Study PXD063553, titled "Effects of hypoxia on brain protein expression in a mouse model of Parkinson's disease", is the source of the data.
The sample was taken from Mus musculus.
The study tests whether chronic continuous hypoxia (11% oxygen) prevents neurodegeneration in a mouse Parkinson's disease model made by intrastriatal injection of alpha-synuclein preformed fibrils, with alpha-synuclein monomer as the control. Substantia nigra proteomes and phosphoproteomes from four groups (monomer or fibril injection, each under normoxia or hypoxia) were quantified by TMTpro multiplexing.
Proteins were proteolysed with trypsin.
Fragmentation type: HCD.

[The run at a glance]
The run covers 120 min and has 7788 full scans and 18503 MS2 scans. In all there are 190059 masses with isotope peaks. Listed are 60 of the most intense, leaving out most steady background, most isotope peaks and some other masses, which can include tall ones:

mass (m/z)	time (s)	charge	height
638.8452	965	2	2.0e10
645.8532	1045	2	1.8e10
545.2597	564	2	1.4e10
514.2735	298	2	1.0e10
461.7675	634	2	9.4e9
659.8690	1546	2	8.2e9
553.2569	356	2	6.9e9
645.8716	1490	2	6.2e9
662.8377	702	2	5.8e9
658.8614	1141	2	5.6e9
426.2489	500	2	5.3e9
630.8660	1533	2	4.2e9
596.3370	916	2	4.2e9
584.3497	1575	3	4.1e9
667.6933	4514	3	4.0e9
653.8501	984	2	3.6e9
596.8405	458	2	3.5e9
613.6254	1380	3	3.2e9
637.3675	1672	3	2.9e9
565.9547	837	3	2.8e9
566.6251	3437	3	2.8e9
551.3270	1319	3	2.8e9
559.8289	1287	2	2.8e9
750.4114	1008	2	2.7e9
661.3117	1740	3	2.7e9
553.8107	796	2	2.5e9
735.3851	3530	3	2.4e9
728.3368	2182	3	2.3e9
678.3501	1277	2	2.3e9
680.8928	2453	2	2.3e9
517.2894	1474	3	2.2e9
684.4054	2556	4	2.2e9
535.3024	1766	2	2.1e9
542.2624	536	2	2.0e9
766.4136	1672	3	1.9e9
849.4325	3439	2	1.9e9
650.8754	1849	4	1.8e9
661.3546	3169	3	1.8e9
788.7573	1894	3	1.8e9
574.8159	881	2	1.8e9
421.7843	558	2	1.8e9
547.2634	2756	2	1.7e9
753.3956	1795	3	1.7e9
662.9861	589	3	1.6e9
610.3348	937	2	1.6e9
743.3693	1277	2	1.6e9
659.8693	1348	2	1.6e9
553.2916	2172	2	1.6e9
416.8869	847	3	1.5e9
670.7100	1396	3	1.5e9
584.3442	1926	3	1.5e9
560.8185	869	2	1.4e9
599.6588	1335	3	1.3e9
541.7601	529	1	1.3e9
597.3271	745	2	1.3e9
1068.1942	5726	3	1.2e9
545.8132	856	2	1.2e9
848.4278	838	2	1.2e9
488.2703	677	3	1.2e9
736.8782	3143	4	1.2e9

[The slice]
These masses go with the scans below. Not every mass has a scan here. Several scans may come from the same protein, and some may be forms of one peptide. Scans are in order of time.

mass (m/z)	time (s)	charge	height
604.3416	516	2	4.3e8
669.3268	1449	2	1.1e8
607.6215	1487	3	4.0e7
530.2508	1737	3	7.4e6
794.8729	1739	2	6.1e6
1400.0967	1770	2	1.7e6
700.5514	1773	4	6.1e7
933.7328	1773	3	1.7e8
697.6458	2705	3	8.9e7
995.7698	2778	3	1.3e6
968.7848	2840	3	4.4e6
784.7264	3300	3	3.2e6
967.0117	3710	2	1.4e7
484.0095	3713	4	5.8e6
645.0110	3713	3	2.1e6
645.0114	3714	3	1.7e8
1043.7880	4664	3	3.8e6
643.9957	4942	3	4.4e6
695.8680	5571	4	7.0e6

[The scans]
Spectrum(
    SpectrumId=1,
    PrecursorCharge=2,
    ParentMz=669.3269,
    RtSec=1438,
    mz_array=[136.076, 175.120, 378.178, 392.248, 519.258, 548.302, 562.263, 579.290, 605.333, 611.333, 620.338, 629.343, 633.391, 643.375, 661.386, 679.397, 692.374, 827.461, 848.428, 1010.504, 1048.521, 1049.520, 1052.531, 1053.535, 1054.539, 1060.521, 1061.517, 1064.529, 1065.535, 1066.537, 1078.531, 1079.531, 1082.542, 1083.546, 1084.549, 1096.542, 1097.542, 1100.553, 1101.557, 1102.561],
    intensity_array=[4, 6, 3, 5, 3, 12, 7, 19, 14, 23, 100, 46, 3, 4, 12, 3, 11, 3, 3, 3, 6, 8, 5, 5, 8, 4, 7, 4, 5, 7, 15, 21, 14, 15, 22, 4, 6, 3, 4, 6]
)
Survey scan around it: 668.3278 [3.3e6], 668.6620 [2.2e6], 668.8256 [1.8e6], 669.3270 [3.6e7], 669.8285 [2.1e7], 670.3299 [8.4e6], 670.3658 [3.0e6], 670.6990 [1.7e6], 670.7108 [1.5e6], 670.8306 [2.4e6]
Top hit: [+304.2071]-SSS[+79.9663]LPSYGR (prob. 60%); [+304.2071]-SS[+79.9663]SLPSYGR (prob. 35%)
Protein: Dematin (Dmtn, Q9WV69)
Labelled peaks (first sequence): 136.076 imm. Y, 175.120 y1, 378.178 y3-NH3, 392.248 b1, 548.302 b3-H3PO4, 562.263 y5-NH3, 579.290 y5, 620.338 parent-H3PO4 2+, 661.386 b4-H3PO4, 692.374 y6, 848.428 y8-H3PO4, 1065.535 b8-H3PO4, 1066.537 b8-H3PO4 isotope

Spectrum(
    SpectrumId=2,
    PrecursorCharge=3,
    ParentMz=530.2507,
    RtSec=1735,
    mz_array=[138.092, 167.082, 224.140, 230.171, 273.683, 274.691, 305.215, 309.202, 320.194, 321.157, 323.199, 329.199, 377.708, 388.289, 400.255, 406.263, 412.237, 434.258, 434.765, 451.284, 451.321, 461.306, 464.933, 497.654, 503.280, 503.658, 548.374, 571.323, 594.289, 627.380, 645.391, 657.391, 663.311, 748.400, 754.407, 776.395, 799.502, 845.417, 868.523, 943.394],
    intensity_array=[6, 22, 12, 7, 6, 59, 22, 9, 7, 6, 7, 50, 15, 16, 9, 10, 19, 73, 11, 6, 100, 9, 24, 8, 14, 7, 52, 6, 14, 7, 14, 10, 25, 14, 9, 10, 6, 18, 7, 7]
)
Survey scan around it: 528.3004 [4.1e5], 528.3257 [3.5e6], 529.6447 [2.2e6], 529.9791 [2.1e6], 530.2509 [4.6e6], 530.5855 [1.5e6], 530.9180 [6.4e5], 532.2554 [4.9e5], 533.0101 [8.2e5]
Top hit: [+304.2071]-EC[+57.0215]S[+79.9663]LS[+79.9663]PK[+304.2071] (prob. 99%)
Protein: Dematin (Dmtn, Q9WV69)
Labelled peaks: 274.691 y2 2+, 305.215 cleaved tag, 309.202 y3-H3PO4 2+, 406.263 a1, 434.258 b1, 451.321 y1, 548.374 y2, 594.289 b2, 663.311 b3-H3PO4, 776.395 b4-H3PO4, 943.394 b5-H3PO4

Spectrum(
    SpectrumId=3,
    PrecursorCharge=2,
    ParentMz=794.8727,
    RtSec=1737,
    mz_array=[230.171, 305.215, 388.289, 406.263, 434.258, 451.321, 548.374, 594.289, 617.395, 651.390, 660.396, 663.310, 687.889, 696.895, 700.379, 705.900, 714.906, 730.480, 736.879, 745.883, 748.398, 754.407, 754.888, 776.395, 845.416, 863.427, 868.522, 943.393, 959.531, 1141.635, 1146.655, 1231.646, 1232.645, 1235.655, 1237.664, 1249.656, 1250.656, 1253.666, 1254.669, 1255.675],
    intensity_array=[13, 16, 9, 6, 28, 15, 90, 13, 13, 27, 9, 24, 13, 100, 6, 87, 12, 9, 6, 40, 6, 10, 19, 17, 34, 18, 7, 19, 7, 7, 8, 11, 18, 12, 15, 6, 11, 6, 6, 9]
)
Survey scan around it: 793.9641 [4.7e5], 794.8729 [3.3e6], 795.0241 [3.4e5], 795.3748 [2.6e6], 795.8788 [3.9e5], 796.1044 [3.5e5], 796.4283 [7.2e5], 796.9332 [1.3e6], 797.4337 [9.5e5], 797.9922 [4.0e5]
Same neutral mass as scan 2, in a different charge state and at about the same time. Shared peaks include that scan's b1, b2, y1 and y2.
Top hit: [+304.2071]-EC[+57.0215]S[+79.9663]LS[+79.9663]PK[+304.2071] (prob. 99%)
Protein: Dematin (Dmtn, Q9WV69)
Labelled peaks: 305.215 cleaved tag, 406.263 a1, 434.258 b1, 451.321 y1, 548.374 y2, 594.289 b2, 617.395 y3-H3PO4, 663.310 b3-H3PO4, 730.480 y4-H3PO4, 745.883 parent-H3PO4 2+, 776.395 b4-H3PO4, 943.393 b5-H3PO4

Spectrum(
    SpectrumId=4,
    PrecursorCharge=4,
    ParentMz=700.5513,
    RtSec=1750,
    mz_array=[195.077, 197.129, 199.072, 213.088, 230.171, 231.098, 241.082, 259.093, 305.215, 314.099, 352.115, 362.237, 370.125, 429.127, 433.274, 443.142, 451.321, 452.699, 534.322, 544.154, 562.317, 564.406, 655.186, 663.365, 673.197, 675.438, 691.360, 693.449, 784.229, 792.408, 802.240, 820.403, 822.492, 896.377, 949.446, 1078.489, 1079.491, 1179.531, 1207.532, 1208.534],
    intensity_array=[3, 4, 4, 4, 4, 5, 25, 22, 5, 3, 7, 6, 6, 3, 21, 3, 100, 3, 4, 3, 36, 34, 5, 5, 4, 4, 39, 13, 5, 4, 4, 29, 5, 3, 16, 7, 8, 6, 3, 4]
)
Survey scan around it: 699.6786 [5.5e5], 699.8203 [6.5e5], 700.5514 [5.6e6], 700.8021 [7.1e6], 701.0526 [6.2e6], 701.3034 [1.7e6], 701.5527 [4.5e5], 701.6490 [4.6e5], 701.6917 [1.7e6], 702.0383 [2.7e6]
Top hit: [+304.2071]-GAEEEEEEEDDDS[+79.9663]EEEIK[+304.2071] (prob. 99%)
Protein: Dematin (Dmtn, Q9WV69)
Labelled peaks: 231.098 int(EE-CO), 241.082 int(EE-H2O), 259.093 int(EE), 305.215 cleaved tag, 362.237 b1, 433.274 b2, 451.321 y1, 534.322 a3, 562.317 b3, 564.406 y2, 663.365 a4, 675.438 y3-H2O, 691.360 b4, 693.449 y3, 792.408 a5, 820.403 b5, 822.492 y4, 949.446 b6, 1078.489 b7, 1079.491 b7 isotope, 1179.531 a8, 1207.532 b8, 1208.534 b8 isotope

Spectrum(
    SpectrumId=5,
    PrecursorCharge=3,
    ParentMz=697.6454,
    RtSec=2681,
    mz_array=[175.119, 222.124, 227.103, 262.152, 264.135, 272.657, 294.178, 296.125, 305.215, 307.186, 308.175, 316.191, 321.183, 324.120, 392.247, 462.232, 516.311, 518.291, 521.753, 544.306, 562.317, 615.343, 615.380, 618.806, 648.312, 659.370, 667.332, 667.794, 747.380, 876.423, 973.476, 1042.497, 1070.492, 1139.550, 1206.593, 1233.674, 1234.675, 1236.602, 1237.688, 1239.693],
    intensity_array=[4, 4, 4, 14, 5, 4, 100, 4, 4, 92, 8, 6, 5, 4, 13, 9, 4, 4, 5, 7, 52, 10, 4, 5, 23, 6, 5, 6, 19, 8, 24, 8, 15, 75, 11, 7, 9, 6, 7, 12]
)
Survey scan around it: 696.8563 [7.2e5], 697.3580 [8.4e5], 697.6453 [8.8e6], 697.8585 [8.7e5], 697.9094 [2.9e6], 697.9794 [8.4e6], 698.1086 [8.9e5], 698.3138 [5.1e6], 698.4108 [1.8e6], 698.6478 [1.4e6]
Top hit: [+304.2071]-STS[+79.9663]PPPS[+79.9663]PEVWAESR (prob. 95%); [+304.2071]-ST[+79.9663]SPPPS[+79.9663]PEVWAESR (prob. 5%)
Protein: Dematin (Dmtn, Q9WV69)
Labelled peaks (first sequence): 175.119 y1, 227.103 int(PE), 262.152 y2, 305.215 cleaved tag, 392.247 b1, 462.232 y4, 521.753 y9-H3PO4 2+, 562.317 b3-H3PO4, 618.806 y11-H3PO4 2+, 648.312 y5, 659.370 b4-H3PO4, 667.332 y12-H3PO4 2+, 667.794 y11 2+, 747.380 y6, 876.423 y7, 973.476 y8, 1042.497 y9-H3PO4, 1139.550 y10-H3PO4, 1236.602 y11-H3PO4

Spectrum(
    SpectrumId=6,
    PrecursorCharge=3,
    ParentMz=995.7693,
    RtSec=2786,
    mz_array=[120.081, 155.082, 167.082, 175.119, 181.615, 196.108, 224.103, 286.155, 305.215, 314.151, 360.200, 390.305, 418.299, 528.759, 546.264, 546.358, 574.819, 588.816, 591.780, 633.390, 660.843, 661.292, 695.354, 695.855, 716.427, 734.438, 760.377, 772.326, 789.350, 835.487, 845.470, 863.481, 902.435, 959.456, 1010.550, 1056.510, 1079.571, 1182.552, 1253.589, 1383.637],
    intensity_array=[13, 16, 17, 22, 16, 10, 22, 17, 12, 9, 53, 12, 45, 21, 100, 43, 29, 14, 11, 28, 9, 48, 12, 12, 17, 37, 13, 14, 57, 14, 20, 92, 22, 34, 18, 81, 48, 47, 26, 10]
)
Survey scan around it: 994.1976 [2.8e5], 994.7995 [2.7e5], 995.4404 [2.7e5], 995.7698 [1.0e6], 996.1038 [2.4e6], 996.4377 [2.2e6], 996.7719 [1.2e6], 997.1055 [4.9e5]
Top hit: [+304.2071]-LQSTEFS[+79.9663]PS[+79.9663]GSEAGSPGLQN[+0.9840]GEGQR (prob. 90%)
Protein: Dematin (Dmtn, Q9WV69)
Labelled peaks: 120.081 imm. F, 155.082 int(PG), 175.119 y1, 286.155 y2-NH3, 305.215 cleaved tag, 360.200 y3, 390.305 a1, 418.299 b1, 528.759 y10 2+, 546.264 y5, 546.358 b2, 591.780 y12-H2O 2+, 633.390 b3, 661.292 y6, 716.427 b4-H2O, 734.438 b4, 772.326 y7-NH3, 789.350 y7, 835.487 a5, 845.470 b5-H2O, 863.481 b5, 902.435 y8, 959.456 y9, 1010.550 b6, 1056.510 y10, 1079.571 b7-H3PO4, 1182.552 y12-H2O, 1253.589 y13-H2O

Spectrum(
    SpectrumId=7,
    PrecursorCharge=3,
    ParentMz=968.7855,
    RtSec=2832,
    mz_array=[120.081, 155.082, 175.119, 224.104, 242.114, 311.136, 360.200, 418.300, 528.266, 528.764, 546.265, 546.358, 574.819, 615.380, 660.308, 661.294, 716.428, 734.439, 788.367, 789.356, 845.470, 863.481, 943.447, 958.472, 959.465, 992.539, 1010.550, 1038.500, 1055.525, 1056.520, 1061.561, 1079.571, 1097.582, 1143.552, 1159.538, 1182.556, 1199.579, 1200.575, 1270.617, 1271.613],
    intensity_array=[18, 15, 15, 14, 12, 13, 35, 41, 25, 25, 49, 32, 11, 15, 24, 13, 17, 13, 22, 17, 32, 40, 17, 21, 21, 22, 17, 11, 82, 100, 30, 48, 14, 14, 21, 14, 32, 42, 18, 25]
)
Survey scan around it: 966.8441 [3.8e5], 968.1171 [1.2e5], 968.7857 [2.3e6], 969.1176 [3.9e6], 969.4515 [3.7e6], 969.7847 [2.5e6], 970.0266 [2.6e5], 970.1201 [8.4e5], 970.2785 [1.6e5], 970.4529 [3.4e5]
Top hit: [+304.2071]-LQSTEFSPS[+79.9663]GSEAGSPGLQNGEGQR (prob. 35%); [+304.2071]-LQSTEFSPSGS[+79.9663]EAGSPGLQNGEGQR (prob. 35%); [+304.2071]-LQSTEFS[+79.9663]PSGSEAGSPGLQNGEGQR (prob. 30%)
Protein: Dematin (Dmtn, Q9WV69)
Labelled peaks (first sequence): 120.081 imm. F, 155.082 int(PG), 175.119 y1, 224.104 int(GSP-H2O), 242.114 int(GSP), 360.200 y3, 418.300 b1, 528.266 y10 2+, 528.764 y10 2+ isotope, 546.265 y5, 546.358 b2, 615.380 b3-H2O, 660.308 y6, 716.428 b4-H2O, 734.439 b4, 788.367 y7, 845.470 b5-H2O, 863.481 b5, 958.472 y9, 992.539 b6-H2O, 1010.550 b6, 1038.500 y10-NH3, 1055.525 y10, 1056.520 y10 isotope, 1079.571 b7-H2O, 1097.582 b7, 1182.556 y12-NH3, 1199.579 y12, 1200.575 y12 isotope, 1270.617 y13, 1271.613 y13 isotope

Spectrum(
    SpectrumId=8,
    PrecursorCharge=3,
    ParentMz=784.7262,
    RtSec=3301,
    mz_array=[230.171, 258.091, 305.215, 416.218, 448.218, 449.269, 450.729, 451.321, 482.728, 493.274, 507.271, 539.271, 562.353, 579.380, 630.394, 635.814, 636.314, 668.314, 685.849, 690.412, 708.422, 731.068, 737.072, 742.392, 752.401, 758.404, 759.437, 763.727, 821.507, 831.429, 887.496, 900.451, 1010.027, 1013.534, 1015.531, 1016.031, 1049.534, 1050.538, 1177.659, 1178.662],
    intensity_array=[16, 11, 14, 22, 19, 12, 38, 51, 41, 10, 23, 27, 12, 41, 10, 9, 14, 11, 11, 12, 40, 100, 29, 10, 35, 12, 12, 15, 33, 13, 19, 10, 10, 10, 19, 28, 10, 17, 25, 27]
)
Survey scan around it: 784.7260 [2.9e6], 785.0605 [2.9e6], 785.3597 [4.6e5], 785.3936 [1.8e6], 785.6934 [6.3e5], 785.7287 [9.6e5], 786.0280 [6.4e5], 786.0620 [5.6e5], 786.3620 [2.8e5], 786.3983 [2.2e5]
Top hit: [+304.2071]-M[+15.9949]DRGN[+0.9840]S[+79.9663]LPC[+57.0215]VLEQK[+304.2071] (prob. 65%); other (prob. 35%)
Protein: Dematin (Dmtn, Q9WV69), if the peptide is right
Labelled peaks: 305.215 cleaved tag, 448.218 b5 2+, 451.321 y1, 482.728 b6-H3PO4 2+, 539.271 b7-H3PO4 2+, 562.353 y2-NH3, 579.380 y2, 690.412 y3-H2O, 708.422 y3, 821.507 y4, 831.429 b5-CH4SO, 1177.659 y7, 1178.662 y7 isotope

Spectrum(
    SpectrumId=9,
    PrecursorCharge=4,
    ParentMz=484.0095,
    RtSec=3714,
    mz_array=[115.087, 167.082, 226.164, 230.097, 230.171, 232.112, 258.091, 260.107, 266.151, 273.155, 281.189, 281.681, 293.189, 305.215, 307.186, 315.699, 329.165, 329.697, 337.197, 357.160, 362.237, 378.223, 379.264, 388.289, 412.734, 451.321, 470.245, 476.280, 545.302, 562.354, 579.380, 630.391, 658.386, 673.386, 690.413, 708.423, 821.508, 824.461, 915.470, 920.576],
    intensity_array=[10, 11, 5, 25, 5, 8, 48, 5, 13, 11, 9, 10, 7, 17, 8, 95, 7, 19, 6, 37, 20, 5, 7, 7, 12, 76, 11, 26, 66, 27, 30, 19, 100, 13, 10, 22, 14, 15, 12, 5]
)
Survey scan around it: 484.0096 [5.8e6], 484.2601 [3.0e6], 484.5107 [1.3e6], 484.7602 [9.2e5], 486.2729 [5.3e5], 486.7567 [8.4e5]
Top hit: [+304.2071]-GNS[+79.9663]LPC[+57.0215]VLEQK[+304.2071] (prob. 99%)
Protein: Dematin (Dmtn, Q9WV69)
Labelled peaks: 226.164 y1 2+, 230.097 int(PC[+57.0215]-CO), 232.112 int(C[+57.0215]V-CO), 258.091 int(PC[+57.0215]), 260.107 int(C[+57.0215]V), 281.681 y2-NH3 2+, 305.215 cleaved tag, 357.160 int(PC[+57.0215]V), 362.237 b1, 451.321 y1, 470.245 int(LPC[+57.0215]V), 476.280 b2, 545.302 b3-H3PO4, 562.354 y2-NH3, 579.380 y2, 658.386 b4-H3PO4, 690.413 y3-H2O, 708.423 y3, 821.508 y4, 915.470 b6-H3PO4, 920.576 y5

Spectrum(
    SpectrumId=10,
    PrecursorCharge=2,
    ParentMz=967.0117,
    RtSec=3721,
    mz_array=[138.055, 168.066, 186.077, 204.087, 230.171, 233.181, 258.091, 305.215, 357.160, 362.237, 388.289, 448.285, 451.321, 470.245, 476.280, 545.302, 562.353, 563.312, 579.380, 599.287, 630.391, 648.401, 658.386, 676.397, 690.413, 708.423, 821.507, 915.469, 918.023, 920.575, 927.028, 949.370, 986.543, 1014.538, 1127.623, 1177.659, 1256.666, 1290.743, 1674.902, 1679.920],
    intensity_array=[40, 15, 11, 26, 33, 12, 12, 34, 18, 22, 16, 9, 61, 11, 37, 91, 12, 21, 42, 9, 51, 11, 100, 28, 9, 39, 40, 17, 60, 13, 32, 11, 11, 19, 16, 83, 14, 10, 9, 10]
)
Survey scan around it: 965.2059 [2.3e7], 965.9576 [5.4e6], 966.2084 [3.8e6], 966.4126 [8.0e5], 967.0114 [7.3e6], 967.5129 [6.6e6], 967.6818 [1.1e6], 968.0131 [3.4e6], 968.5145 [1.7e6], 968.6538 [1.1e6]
The same neutral mass as scan 9, at another charge and at about the same time. The peaks in common include scan 9's b1, b2, y1, y2, y3, y4 and y5.
Top hit: [+304.2071]-GNS[+79.9663]LPC[+57.0215]VLEQK[+304.2071] (prob. 99%)
Protein: Dematin (Dmtn, Q9WV69)
Labelled peaks: 258.091 int(PC[+57.0215]), 305.215 cleaved tag, 357.160 int(PC[+57.0215]V), 362.237 b1, 448.285 a2, 451.321 y1, 470.245 int(LPC[+57.0215]V), 476.280 b2, 545.302 b3-H3PO4, 562.353 y2-NH3, 579.380 y2, 599.287 int(PC[+57.0215]VLE), 658.386 b4-H3PO4, 690.413 y3-H2O, 708.423 y3, 821.507 y4, 915.469 b6-H3PO4, 918.023 parent-H3PO4 2+, 920.575 y5, 1014.538 b7-H3PO4, 1127.623 b8-H3PO4, 1177.659 y7, 1256.666 b9-H3PO4, 1290.743 y8

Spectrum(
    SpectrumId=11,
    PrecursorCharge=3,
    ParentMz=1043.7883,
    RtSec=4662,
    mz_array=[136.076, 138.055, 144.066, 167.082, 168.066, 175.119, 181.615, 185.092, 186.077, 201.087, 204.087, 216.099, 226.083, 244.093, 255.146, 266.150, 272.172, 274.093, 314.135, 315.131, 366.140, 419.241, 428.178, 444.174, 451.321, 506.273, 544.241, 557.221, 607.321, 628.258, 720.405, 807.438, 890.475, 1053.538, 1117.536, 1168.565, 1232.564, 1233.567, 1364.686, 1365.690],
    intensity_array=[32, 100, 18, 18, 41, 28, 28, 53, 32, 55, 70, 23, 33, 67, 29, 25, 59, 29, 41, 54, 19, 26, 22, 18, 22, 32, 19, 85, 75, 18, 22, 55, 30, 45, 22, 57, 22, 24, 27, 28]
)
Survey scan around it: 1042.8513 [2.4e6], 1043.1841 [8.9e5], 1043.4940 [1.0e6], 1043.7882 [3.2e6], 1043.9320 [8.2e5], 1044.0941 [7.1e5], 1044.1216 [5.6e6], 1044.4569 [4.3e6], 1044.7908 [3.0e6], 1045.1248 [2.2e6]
Top hit: [+42.0106]-AAENEASQESALGAYS[+79.9663]PVDYM[+15.9949]SITSFPR (prob. 60%); [+42.0106]-AAENEASQES[+79.9663]ALGAYSPVDYM[+15.9949]SITSFPR (prob. 20%); [+42.0106]-AAENEAS[+79.9663]QESALGAYSPVDYM[+15.9949]SITSFPR (prob. 15%)
Protein: Glutathione hydrolase 7 (Ggt7, Q99JP7)
Labelled peaks (first sequence): 136.076 imm. Y, 167.082 b2-H2O, 175.119 y1, 185.092 b2, 201.087 int(AE), 216.099 int(SQ), 226.083 int(EN-H2O), 244.093 int(EN), 255.146 y2-NH3, 272.172 y2, 314.135 b3, 315.131 int(AEN), 419.241 y3, 428.178 b4, 444.174 int(AENE), 506.273 y4, 557.221 b5, 607.321 y5, 628.258 b6, 720.405 y6, 807.438 y7, 890.475 y8-CH4SO, 1053.538 y9-CH4SO, 1117.536 y9, 1168.565 y10-CH4SO, 1232.564 y10, 1233.567 y10 isotope, 1364.686 y12-CH4SO, 1365.690 y12-CH4SO isotope

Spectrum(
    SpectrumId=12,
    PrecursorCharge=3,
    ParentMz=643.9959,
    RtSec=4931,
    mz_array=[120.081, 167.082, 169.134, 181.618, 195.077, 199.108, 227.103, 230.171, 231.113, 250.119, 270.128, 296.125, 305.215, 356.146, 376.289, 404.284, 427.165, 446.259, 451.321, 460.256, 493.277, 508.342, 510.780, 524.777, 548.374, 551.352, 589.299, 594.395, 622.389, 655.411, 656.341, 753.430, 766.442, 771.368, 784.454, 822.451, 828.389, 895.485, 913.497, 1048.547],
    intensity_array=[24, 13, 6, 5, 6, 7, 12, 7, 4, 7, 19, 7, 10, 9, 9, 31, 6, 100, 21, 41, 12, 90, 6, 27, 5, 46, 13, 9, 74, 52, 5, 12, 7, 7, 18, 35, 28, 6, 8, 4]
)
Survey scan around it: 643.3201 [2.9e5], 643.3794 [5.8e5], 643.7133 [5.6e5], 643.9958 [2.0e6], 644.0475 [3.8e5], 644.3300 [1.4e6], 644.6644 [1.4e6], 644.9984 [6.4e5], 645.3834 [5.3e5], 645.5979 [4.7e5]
Top hit: [+304.2071]-VFAMS[+79.9663]PEEFGK[+304.2071] (prob. 99%)
Protein: Dematin (Dmtn, Q9WV69)
Labelled peaks: 120.081 imm. F, 199.108 int(PE-CO), 227.103 int(PE), 305.215 cleaved tag, 356.146 int(PEE), 376.289 a1, 404.284 b1, 451.321 y1, 508.342 y2, 551.352 b2, 594.395 a3, 622.389 b3, 655.411 y3, 753.430 b4, 766.442 y4-H2O, 784.454 y4, 822.451 b5-H3PO4, 895.485 y5-H2O, 913.497 y5, 1048.547 b7-H3PO4

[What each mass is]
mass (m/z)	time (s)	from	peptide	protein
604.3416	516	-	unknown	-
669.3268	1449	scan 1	[+304.2071]-SSS[+79.9663]LPSYGR (site uncertain)	Dmtn
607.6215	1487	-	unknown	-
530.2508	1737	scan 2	[+304.2071]-EC[+57.0215]S[+79.9663]LS[+79.9663]PK[+304.2071]	Dmtn
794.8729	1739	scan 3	[+304.2071]-EC[+57.0215]S[+79.9663]LS[+79.9663]PK[+304.2071]	Dmtn
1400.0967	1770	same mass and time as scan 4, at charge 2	[+304.2071]-GAEEEEEEEDDDS[+79.9663]EEEIK[+304.2071]	Dmtn
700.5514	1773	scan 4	[+304.2071]-GAEEEEEEEDDDS[+79.9663]EEEIK[+304.2071]	Dmtn
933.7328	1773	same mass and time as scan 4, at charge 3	[+304.2071]-GAEEEEEEEDDDS[+79.9663]EEEIK[+304.2071]	Dmtn
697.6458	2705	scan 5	[+304.2071]-STS[+79.9663]PPPS[+79.9663]PEVWAESR (site uncertain)	Dmtn
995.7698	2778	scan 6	[+304.2071]-LQSTEFS[+79.9663]PS[+79.9663]GSEAGSPGLQN[+0.9840]GEGQR	Dmtn
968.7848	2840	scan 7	[+304.2071]-LQSTEFSPS[+79.9663]GSEAGSPGLQNGEGQR (site uncertain)	Dmtn
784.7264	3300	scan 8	[+304.2071]-M[+15.9949]DRGN[+0.9840]S[+79.9663]LPC[+57.0215]VLEQK[+304.2071] (uncertain)	Dmtn, if the peptide is right
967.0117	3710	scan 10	[+304.2071]-GNS[+79.9663]LPC[+57.0215]VLEQK[+304.2071]	Dmtn
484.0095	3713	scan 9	[+304.2071]-GNS[+79.9663]LPC[+57.0215]VLEQK[+304.2071]	Dmtn
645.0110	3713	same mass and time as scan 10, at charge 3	[+304.2071]-GNS[+79.9663]LPC[+57.0215]VLEQK[+304.2071]	Dmtn
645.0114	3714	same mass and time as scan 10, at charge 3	[+304.2071]-GNS[+79.9663]LPC[+57.0215]VLEQK[+304.2071]	Dmtn
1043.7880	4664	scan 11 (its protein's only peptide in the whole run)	[+42.0106]-AAENEASQESALGAYS[+79.9663]PVDYM[+15.9949]SITSFPR (site uncertain)	Ggt7 (rests on one peptide)
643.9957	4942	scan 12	[+304.2071]-VFAMS[+79.9663]PEEFGK[+304.2071]	Dmtn
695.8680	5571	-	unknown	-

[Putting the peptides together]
- Scans 1, 2, 3, 4, 5, 6, 7, 9, 10 and 12: 7 peptides of Dematin (Dmtn, Q9WV69). These scans cover residues 83-104, 214-231, 287-295, 301-325, 331-341 and 379-389 of its 405 residues. Scan 8 may belong here too.